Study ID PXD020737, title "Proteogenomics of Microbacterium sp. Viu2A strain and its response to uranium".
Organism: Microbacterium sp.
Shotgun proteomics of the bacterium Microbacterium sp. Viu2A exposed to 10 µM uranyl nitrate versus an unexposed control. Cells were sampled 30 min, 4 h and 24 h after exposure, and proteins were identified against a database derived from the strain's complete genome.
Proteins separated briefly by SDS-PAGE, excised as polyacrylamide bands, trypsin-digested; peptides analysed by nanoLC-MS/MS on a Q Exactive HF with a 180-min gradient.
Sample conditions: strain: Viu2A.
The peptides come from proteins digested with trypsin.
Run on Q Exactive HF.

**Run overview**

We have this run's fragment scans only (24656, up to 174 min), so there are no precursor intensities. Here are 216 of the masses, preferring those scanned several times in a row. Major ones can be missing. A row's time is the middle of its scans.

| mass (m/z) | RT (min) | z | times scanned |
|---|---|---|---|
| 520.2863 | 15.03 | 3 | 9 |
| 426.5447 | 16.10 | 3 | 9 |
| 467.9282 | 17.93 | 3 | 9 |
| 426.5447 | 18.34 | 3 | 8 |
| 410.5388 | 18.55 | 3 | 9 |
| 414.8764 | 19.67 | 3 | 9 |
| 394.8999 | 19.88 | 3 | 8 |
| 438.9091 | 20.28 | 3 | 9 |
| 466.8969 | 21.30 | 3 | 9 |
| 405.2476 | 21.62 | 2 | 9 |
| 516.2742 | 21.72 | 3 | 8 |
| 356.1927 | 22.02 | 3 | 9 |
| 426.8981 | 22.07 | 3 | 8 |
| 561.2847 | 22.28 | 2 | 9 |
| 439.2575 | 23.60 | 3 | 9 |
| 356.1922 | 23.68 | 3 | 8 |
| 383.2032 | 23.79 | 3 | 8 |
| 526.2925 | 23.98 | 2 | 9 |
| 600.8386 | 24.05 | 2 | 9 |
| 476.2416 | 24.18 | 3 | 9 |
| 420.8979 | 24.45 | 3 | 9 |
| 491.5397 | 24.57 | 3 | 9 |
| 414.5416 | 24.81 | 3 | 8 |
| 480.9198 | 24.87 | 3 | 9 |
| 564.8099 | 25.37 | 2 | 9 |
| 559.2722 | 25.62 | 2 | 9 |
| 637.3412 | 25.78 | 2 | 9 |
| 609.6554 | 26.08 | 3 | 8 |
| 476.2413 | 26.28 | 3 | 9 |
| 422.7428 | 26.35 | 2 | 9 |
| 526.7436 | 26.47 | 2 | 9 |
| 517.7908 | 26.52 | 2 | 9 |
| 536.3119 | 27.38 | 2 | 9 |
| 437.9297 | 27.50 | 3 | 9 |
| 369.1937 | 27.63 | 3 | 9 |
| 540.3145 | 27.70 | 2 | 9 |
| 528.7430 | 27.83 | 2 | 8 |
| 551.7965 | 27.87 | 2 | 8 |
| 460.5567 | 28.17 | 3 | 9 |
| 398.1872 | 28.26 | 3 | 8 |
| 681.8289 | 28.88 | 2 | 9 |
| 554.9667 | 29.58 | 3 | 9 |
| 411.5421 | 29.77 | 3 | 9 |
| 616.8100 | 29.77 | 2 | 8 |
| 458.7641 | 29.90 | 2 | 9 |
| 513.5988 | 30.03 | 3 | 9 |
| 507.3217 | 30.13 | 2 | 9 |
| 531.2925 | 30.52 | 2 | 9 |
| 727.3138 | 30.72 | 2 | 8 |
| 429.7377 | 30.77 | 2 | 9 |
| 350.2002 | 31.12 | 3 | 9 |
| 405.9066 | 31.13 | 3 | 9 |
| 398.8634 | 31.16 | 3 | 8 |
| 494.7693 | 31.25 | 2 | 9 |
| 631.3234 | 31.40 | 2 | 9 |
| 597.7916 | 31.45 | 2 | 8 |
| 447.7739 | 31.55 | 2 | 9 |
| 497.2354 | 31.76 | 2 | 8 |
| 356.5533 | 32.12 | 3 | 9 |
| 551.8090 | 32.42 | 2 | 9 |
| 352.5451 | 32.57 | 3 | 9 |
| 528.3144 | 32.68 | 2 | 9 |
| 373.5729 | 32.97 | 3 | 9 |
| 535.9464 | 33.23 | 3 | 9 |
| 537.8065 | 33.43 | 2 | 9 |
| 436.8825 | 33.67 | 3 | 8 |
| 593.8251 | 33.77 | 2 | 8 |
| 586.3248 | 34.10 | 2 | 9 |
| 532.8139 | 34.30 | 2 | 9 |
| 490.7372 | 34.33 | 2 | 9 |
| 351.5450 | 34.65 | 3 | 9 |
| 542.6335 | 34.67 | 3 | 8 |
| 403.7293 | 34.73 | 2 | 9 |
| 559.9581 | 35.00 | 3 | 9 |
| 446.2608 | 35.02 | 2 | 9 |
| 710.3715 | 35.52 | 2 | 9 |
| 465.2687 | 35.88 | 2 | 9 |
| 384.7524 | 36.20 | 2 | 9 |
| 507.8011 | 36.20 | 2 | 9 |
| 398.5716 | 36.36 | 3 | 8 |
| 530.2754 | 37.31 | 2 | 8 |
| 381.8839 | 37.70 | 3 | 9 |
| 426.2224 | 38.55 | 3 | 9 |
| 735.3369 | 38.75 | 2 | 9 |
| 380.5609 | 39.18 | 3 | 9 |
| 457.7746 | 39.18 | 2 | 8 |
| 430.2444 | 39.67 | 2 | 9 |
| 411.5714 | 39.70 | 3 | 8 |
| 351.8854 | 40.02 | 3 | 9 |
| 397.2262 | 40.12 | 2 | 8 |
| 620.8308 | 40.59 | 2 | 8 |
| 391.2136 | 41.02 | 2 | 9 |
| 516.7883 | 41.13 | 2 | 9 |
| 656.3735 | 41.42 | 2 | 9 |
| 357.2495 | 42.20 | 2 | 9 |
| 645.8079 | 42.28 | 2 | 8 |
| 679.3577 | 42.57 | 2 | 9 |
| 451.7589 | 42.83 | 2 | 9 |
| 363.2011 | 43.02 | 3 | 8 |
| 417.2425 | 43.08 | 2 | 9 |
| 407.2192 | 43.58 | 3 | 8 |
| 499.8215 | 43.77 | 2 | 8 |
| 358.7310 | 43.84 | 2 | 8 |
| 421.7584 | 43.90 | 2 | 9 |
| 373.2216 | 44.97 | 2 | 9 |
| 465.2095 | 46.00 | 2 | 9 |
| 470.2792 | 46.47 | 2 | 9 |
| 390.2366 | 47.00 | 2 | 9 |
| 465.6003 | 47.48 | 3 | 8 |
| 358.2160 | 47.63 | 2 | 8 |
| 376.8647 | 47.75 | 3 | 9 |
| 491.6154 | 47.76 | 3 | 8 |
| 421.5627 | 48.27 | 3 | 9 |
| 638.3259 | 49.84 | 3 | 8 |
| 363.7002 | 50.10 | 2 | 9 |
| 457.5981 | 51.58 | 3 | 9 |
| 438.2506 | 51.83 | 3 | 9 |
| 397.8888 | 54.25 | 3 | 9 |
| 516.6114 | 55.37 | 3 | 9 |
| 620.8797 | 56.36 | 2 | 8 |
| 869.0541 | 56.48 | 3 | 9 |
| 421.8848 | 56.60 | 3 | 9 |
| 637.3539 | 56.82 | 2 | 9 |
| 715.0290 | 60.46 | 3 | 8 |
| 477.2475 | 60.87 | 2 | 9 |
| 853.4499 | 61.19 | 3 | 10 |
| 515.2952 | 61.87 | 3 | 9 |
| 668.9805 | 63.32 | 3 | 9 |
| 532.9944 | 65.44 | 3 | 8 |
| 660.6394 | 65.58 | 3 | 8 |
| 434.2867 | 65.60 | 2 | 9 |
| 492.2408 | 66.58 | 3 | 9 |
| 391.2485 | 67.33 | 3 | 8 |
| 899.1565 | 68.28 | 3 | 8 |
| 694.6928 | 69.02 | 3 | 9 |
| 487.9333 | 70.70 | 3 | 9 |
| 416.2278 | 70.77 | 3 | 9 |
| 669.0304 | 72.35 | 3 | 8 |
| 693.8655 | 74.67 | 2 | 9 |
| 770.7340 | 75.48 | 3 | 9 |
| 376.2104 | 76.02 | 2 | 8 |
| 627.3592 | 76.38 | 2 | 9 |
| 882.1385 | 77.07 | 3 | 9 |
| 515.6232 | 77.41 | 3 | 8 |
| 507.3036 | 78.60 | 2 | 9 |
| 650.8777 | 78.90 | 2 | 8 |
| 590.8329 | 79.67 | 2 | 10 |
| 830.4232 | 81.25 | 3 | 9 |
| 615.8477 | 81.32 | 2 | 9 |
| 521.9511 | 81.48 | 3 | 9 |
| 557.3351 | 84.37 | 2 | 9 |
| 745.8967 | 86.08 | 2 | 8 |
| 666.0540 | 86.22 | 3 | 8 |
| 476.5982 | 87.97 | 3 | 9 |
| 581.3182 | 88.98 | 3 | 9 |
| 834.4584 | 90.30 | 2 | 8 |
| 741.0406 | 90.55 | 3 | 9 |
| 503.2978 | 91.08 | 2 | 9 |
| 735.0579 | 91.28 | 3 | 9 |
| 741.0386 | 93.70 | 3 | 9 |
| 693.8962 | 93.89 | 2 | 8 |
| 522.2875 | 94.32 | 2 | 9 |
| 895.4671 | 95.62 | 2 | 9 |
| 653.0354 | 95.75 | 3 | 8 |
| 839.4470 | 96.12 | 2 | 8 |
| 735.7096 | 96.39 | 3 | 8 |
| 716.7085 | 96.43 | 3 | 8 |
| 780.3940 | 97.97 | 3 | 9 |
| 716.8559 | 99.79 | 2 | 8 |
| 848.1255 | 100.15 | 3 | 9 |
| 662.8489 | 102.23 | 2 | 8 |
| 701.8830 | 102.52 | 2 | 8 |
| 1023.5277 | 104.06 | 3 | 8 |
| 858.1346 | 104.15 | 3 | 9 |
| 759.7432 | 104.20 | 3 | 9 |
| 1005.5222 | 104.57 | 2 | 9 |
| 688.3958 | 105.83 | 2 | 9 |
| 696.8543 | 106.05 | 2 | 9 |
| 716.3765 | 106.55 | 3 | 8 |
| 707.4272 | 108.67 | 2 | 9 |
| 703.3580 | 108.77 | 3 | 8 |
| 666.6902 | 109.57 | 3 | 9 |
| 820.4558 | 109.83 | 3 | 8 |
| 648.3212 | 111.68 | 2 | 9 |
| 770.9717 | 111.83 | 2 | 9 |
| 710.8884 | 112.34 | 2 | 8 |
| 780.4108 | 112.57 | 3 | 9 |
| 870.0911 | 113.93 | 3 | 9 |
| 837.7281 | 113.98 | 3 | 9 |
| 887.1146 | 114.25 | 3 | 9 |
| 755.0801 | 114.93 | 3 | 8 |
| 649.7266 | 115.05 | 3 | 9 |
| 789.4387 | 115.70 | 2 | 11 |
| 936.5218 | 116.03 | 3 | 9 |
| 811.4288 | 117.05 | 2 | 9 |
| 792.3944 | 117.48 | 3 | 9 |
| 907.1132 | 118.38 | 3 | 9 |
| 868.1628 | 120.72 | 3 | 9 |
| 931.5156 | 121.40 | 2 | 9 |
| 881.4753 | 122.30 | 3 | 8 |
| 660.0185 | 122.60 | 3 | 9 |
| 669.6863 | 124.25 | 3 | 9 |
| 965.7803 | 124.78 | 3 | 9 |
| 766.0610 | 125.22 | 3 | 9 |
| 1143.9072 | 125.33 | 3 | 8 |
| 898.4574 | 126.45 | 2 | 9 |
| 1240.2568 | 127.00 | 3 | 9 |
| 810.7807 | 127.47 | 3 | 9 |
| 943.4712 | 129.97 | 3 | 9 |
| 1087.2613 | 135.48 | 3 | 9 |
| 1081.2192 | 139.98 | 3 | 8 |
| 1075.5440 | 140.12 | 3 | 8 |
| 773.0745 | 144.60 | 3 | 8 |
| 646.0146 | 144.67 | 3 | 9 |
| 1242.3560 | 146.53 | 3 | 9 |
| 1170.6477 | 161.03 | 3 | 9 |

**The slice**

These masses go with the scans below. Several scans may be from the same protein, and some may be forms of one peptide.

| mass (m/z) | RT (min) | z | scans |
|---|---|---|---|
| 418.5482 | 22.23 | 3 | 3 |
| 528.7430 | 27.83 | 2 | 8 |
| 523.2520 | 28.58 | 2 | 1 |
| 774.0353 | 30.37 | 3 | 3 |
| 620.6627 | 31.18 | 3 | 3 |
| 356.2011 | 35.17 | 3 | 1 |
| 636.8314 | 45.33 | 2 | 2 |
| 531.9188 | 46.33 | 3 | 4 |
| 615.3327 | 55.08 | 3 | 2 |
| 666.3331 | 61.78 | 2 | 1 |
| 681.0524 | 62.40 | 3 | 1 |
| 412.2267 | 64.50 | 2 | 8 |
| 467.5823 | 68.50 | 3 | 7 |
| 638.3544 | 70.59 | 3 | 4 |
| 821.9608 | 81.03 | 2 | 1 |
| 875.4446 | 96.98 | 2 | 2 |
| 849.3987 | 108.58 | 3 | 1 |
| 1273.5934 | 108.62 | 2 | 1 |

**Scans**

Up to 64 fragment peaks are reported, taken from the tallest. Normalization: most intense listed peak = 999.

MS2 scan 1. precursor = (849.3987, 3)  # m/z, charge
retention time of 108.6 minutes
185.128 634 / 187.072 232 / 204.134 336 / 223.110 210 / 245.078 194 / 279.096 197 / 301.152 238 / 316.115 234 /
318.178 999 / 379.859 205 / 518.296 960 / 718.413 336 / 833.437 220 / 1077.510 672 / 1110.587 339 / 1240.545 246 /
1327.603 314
Match: YDSVGGVLDAEISYDEDSITVNGK 0.90
From: Type I glyceraldehyde-3-phosphate dehydrogenase (gap, A0ACD4B9X8, Microbacterium maritypicum)
Fragment annotation:
318.178 → y3
518.296 → y5
1077.510 → y10
204.134 → y2
718.413 → y7
1327.603 → y12
301.152 → y3-NH3
316.115 → internal DAE
187.072 → internal DA
833.437 → y8
279.096 → b2
245.078 → internal DE

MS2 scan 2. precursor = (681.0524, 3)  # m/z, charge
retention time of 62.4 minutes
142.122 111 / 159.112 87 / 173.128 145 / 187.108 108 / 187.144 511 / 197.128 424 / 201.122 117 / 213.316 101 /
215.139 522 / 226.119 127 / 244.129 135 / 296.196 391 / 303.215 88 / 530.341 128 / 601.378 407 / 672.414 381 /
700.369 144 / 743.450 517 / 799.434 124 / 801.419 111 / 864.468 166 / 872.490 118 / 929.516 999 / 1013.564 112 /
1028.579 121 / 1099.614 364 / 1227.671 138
Match: LTVSGIDKQAVGEAAANIRK 0.99
From: Large ribosomal subunit protein uL6 (rplF, A0AAD3X3L4, Microbacterium maritypicum)
Fragment annotation:
929.516 → y9
215.139 → b2
743.450 → y7
187.144 → a2
197.128 → b2-H2O
601.378 → y5
296.196 → b3-H2O
672.414 → y6
1099.614 → y11
864.468 → y17 2+
173.128 → internal TV-CO
1227.671 → y12
244.129 → internal DK
530.341 → y4
1028.579 → y10
872.490 → y8
201.122 → internal TV
1013.564 → b10
187.108 → internal VS
303.215 → y2
159.112 → internal VS-CO

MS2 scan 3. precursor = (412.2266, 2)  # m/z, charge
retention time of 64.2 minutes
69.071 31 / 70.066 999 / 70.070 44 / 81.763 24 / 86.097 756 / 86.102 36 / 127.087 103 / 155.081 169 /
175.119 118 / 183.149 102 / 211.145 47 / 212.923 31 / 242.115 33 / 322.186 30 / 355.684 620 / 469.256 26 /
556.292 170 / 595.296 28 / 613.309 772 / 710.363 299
Match: IPGSFFR 0.99
From: Polyribonucleotide nucleotidyltransferase (pnp, A0A4Y4B6L8, Microbacterium maritypicum)
Fragment annotation:
70.066 → imm P
613.309 → y5
86.097 → imm L/I
355.684 → y6 2+
710.363 → y6
556.292 → y4
155.081 → internal PG
175.119 → y1
127.087 → internal PG-CO
183.149 → a2
211.145 → b2
242.115 → internal PGS
322.186 → y2
595.296 → y5-H2O
469.256 → y3

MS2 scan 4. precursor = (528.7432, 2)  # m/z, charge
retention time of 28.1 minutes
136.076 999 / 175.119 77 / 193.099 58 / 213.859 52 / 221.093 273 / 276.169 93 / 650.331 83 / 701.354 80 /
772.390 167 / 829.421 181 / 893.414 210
Match: YGADNM(ox)ITR 0.99
From: ABC transporter substrate-binding protein (PWF71_04510, A0AAJ5VCV5, Microbacterium maritypicum)
Fragment annotation:
136.076 → imm Y
221.093 → b2
893.414 → y8
829.421 → y8-CH4SO
276.169 → y2
650.331 → y5
175.119 → y1
193.099 → a2

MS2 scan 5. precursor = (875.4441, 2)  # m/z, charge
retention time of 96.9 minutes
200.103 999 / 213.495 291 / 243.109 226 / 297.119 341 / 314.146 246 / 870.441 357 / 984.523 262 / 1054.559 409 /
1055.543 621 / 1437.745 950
Match: AQNPDAVAIVSFDQFK 0.90
From: ABC transporter substrate-binding protein (PWF71_04510, A0AAJ5VCV5, Microbacterium maritypicum)
Fragment annotation:
200.103 → b2
1054.559 → y9
870.441 → y7
297.119 → b3-NH3
314.146 → b3
243.109 → internal QN

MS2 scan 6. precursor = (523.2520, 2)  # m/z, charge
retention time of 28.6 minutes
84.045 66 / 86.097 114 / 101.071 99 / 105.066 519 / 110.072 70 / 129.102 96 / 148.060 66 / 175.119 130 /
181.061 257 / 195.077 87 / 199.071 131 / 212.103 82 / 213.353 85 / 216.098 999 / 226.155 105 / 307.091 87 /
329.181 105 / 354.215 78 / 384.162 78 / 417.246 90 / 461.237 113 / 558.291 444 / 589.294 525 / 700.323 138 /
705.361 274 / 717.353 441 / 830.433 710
Match: NPEFPKQGE 0.95
From: DUF2304 domain-containing protein (NMQ05_11425, A0ACD4B347, Microbacterium maritypicum)
Fragment annotation:
558.291 → y5
705.361 → y6
461.237 → y4
101.071 → imm Q
195.077 → b2-NH3
212.103 → b2
84.045 → imm E-H2O
148.060 → y1
Likely interfering peptide: SQIQGDELR/2 at m/z 523.27, with y1 175.119, b2 216.098, b3 329.181, y3 417.246, y5 589.294, y6 717.353, y7 830.433

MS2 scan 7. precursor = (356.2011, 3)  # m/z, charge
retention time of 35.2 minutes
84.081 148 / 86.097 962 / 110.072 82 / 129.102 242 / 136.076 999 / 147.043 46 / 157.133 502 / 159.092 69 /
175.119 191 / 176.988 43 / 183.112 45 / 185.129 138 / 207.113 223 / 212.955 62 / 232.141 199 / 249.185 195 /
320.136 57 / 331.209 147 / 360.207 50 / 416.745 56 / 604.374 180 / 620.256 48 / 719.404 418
Match: YAIDSTKLR 0.98
From: dTDP-glucose 4,6-dehydratase (rfbB, A0AAJ5V9M6, Microbacterium maritypicum)
Fragment annotation:
136.076 → imm Y
86.097 → imm L/I
157.133 → internal AI-CO
719.404 → y6
207.113 → a2
175.119 → y1
604.374 → y5
84.081 → imm K-NH3
185.129 → internal AI
416.745 → y7 2+
360.207 → y6 2+

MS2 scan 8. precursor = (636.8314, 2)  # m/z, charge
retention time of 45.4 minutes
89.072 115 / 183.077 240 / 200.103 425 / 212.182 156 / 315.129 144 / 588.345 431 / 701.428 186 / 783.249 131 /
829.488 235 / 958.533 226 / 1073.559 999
Match: AQDEQITQLAR 0.99
From: DUF2304 domain-containing protein (NMQ05_11425, A0ACD4B347, Microbacterium maritypicum)
Fragment annotation:
1073.559 → y9
588.345 → y5
200.103 → b2
183.077 → b2-NH3
829.488 → y7
958.533 → y8
701.428 → y6
315.129 → b3

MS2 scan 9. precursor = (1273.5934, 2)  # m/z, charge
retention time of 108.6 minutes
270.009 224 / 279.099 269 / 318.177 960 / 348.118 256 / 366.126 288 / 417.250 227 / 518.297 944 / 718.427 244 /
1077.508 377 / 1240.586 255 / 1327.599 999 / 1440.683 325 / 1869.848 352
The same neutral mass as scan 1, at another charge and at about the same time. The peaks in common include scan 1's b2, y3, y5, y10 and y12.
Match: YDSVGGVLDAEISYDEDSITVNGK 0.90
From: Type I glyceraldehyde-3-phosphate dehydrogenase (gap, A0ACD4B9X8, Microbacterium maritypicum)
Fragment annotation:
1327.599 → y12
318.177 → y3
518.297 → y5
1077.508 → y10
1440.683 → y13
366.126 → b3
279.099 → b2
348.118 → b3-H2O
1240.586 → y11
417.250 → y4

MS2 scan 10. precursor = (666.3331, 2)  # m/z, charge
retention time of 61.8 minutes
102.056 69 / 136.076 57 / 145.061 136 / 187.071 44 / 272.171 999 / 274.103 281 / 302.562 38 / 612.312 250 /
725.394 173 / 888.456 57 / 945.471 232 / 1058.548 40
Match: SGELGYLPQDPR 0.99
From: ABC-F family ATP-binding cassette domain-containing protein (PWF71_07410, A0AAJ6AQM1, Microbacterium maritypicum)
Fragment annotation:
272.171 → y2
274.103 → b3
612.312 → y5
945.471 → b9
725.394 → y6
145.061 → b2
102.056 → imm E
136.076 → imm Y
888.456 → y7
187.071 → internal GE

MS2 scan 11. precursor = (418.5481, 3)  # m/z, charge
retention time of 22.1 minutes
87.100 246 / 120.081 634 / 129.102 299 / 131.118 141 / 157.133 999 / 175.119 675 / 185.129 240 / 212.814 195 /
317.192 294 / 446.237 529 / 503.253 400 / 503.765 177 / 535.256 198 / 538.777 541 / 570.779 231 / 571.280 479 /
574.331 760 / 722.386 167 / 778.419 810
Match: IAGSM(ox)GFKEAAR 0.99
From: Elongation factor G (fusA, A0A4Y4B0X9, Microbacterium maritypicum)
Fragment annotation:
157.133 → a2
778.419 → y7
574.331 → y5
175.119 → y1
120.081 → imm F
538.777 → y11-CH4SO 2+
446.237 → y4
317.192 → y3
185.129 → b2
570.779 → y11 2+
535.256 → y10 2+

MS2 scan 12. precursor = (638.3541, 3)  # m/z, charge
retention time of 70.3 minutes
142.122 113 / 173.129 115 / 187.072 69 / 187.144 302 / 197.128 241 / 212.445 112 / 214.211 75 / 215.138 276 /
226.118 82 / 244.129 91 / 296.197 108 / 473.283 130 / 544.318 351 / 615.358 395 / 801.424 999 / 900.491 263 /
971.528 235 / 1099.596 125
Compared with scan 2, this peptide measures about 128.09 Da lighter. Recurring here: scan 2's b2. Shifted by that mass: that scan's y5 to 473.283 (y4 here), y6 to 544.318 (y5 here), y7 to 615.358 (y6 here), y9 to 801.424 (y8 here), y10 to 900.491 (y9 here).
Match: LTVSGIDKQAVGEAAANIR 0.90
From: Large ribosomal subunit protein uL6 (rplF, A0AAD3X3L4, Microbacterium maritypicum)
Fragment annotation:
801.424 → y8
615.358 → y6
544.318 → y5
187.144 → a2
215.138 → b2
900.491 → y9
197.128 → b2-H2O
971.528 → y10
473.283 → y4
1099.596 → y11
296.197 → b3-H2O
244.129 → internal DK
187.072 → internal GE

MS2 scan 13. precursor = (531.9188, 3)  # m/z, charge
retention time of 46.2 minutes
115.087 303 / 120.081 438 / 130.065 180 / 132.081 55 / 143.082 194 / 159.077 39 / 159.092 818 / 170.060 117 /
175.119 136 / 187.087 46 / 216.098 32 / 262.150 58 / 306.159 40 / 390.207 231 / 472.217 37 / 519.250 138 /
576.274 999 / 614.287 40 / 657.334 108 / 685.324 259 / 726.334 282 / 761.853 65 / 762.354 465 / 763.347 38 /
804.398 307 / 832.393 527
Match: AAADREAFWGEQSR 0.99
From: Acetyl-coenzyme A synthetase (acsA, A0A4Y4B1X9, Microbacterium maritypicum)
Fragment annotation:
576.274 → y5
159.092 → imm W
832.393 → b8
762.354 → y6
120.081 → imm F
804.398 → a8
115.087 → a2
726.334 → y12 2+
685.324 → b7
390.207 → y3
143.082 → b2
519.250 → y4
175.119 → y1
657.334 → a7
761.853 → y13 2+
262.150 → y2
614.287 → b6
472.217 → internal ADRE
216.098 → internal QS

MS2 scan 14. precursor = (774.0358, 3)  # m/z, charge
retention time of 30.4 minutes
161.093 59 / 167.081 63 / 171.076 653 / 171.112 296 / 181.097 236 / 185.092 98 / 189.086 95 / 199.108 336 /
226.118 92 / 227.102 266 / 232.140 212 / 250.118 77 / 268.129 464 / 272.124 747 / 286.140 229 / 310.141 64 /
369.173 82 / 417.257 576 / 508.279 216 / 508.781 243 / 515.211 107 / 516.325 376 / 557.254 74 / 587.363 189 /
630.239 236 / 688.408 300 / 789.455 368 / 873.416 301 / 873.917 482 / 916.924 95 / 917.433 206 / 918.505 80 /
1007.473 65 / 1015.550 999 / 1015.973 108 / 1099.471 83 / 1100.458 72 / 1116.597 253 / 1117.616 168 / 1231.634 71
Match: STTPTSPSTNDDTPETTAVGKGR 0.99
From: DUF3043 domain-containing protein (NMQ05_07265, A0ACD4BAV9, Microbacterium maritypicum)
Fragment annotation:
1015.550 → y10
272.124 → b3-H2O
171.076 → b2-H2O
417.257 → y4
873.917 → y17 2+ iso1
268.129 → internal PTS-H2O
516.325 → y5
789.455 → y8
199.108 → internal TP
873.416 → y17 2+
688.408 → y7
171.112 → internal AV
227.102 → internal PE
1116.597 → y11
508.781 → y10 2+ iso1
181.097 → internal TP-H2O
630.239 → internal PSTNDD
286.140 → internal PTS
508.279 → y10 2+
232.140 → y2
917.433 → y18 2+ iso1
587.363 → y6
1015.973 → y20 2+
515.211 → internal PSTND
185.092 → internal SP
189.086 → b2
916.924 → y18 2+
369.173 → b4-H2O
918.505 → y9
557.254 → b6-H2O
1231.634 → y12
1007.473 → y20-NH3 2+
167.081 → internal SP-H2O
161.093 → a2

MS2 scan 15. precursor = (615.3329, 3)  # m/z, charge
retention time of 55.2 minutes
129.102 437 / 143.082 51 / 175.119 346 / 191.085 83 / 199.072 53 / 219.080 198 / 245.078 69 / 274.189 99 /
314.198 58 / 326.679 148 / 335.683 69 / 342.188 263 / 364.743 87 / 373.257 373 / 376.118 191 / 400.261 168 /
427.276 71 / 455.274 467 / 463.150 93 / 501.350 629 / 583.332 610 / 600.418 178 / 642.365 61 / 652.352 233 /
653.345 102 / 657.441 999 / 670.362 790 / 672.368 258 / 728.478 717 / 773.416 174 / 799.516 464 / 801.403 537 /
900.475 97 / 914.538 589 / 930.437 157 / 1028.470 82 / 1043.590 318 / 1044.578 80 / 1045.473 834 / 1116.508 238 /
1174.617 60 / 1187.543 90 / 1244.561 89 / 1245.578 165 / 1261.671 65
Match: RGQIQSMEDAAGVKVVR 0.99
From: Elongation factor G (fusA, A0A4Y4B0X9, Microbacterium maritypicum)
Fragment annotation:
657.441 → y6
1045.473 → b9
670.362 → b6
728.478 → y7
501.350 → y4
583.332 → b5
914.538 → y9
801.403 → b7
455.274 → b4
799.516 → y8
373.257 → y3
175.119 → y1
1043.590 → y10
342.188 → b3
1116.508 → b10
652.352 → b6-H2O
219.080 → internal SM
376.118 → internal MED
600.418 → y5
400.261 → y8 2+
930.437 → b8
326.679 → b6-H2O 2+
274.189 → y2
463.150 → internal SMED
1187.543 → b11
1244.561 → b12
364.743 → y7 2+
191.085 → internal SM-CO
427.276 → a4
335.683 → b6 2+
245.078 → internal ED
642.365 → a6
1174.617 → y11
314.198 → a3
143.082 → internal AA

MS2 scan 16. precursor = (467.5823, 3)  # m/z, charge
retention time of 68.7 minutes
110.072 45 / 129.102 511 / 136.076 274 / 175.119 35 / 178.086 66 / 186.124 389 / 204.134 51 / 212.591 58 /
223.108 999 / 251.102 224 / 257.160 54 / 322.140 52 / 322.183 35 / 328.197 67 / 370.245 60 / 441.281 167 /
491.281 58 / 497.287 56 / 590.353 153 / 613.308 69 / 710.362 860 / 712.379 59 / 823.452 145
Relative to scan 3, this peptide measures about 577.29 Da heavier. The peaks in common include scan 3's y1, y2, y5 and y6.
Match: SYAAGKIPGSFFR 0.99
From: Polyribonucleotide nucleotidyltransferase (pnp, A0A4Y4B6L8, Microbacterium maritypicum)
Fragment annotation:
223.108 → a2
710.362 → y6
186.124 → internal GK
136.076 → imm Y
251.102 → b2
823.452 → y7
613.308 → y5
328.197 → internal AAGK
370.245 → internal AGKI
257.160 → internal AGK
322.140 → b3
322.183 → y2
175.119 → y1

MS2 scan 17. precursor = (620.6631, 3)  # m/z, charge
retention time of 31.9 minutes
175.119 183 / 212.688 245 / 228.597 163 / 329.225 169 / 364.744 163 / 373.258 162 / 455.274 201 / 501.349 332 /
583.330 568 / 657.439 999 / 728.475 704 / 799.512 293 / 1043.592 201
Compared with scan 15, this peptide measures about 15.99 Da heavier. Recurring here: that scan's y1, y3, y4, y6, y7, y7 2+, y8 and y10.
Match: RGQIQSM(ox)EDAAGVKVVR 0.99
From: Elongation factor G (fusA, A0A4Y4B0X9, Microbacterium maritypicum)
Fragment annotation:
657.439 → y6
728.475 → y7
583.330 → b5
501.349 → y4
799.512 → y8
455.274 → b4
1043.592 → y10
175.119 → y1
329.225 → y6 2+
364.744 → y7 2+
373.258 → y3

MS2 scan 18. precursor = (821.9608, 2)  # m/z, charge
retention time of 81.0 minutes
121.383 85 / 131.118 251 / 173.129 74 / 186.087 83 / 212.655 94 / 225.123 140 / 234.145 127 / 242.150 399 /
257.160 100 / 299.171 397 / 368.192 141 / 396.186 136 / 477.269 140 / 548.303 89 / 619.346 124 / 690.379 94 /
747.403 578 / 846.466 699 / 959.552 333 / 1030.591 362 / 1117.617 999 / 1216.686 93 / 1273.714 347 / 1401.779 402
Match: LQGAGVSAIVGAAASGVSK 0.99
From: ABC transporter substrate-binding protein (PWF71_04510, A0AAJ5VCV5, Microbacterium maritypicum)
Fragment annotation:
1117.617 → y13
846.466 → y10
747.403 → y9
1401.779 → y17
242.150 → b2
299.171 → b3
1030.591 → y12
1273.714 → y15
959.552 → y11
225.123 → b2-NH3
477.269 → y5
234.145 → y2
619.346 → y7
690.379 → y8
1216.686 → y14
548.303 → y6
186.087 → internal QG

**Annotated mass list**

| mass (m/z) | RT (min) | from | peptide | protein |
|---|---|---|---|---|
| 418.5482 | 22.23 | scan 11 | IAGSM(ox)GFKEAAR | fusA |
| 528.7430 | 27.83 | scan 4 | YGADNM(ox)ITR | ABC transporter substrate-binding protein (A0AAJ5VCV5) |
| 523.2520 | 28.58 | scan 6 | NPEFPKQGE | DUF2304 domain-containing protein (A0ACD4B347) |
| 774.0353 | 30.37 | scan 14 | STTPTSPSTNDDTPETTAVGKGR | DUF3043 domain-containing protein (A0ACD4BAV9) |
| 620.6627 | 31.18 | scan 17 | RGQIQSM(ox)EDAAGVKVVR | fusA |
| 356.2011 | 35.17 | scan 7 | YAIDSTKLR | rfbB |
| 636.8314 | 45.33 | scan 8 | AQDEQITQLAR | DUF2304 domain-containing protein (A0ACD4B347) |
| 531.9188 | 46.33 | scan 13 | AAADREAFWGEQSR | acsA |
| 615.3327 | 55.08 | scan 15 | RGQIQSMEDAAGVKVVR | fusA |
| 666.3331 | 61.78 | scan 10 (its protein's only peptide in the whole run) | SGELGYLPQDPR | ABC-F family ATP-binding cassette domain-containing protein (A0AAJ6AQM1) (rests on one peptide) |
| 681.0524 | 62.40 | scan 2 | LTVSGIDKQAVGEAAANIRK | rplF |
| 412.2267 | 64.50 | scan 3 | IPGSFFR | pnp |
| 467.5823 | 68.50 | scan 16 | SYAAGKIPGSFFR | pnp |
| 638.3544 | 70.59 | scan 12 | LTVSGIDKQAVGEAAANIR | rplF |
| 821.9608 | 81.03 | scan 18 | LQGAGVSAIVGAAASGVSK | ABC transporter substrate-binding protein (A0AAJ5VCV5) |
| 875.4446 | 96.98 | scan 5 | AQNPDAVAIVSFDQFK | ABC transporter substrate-binding protein (A0AAJ5VCV5) |
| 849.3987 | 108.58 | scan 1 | YDSVGGVLDAEISYDEDSITVNGK | gap |
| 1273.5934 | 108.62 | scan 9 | YDSVGGVLDAEISYDEDSITVNGK | gap |

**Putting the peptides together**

- Scans 2 and 12: 2 peptides of Large ribosomal subunit protein uL6 (rplF, A0AAD3X3L4, Microbacterium maritypicum). These scans cover residues 131-150 of its 178 residues.
- Scans 3 and 16: 2 peptides of Polyribonucleotide nucleotidyltransferase (pnp, A0A4Y4B6L8, Microbacterium maritypicum). These scans cover residues 75-87 of its 758 residues.
- Scans 4, 5 and 18: 3 peptides of ABC transporter substrate-binding protein (PWF71_04510, A0AAJ5VCV5, Microbacterium maritypicum). These scans cover residues 110-128, 236-251 and 408-416 of its 418 residues.
- Scans 6 and 8: 2 peptides of DUF2304 domain-containing protein (NMQ05_11425, A0ACD4B347, Microbacterium maritypicum). These scans cover residues 93-103 and 109-117 of its 117 residues.
- Scans 11, 15 and 17: 2 peptides of Elongation factor G (fusA, A0A4Y4B0X9, Microbacterium maritypicum). These scans cover residues 594-605 and 638-654 of its 704 residues.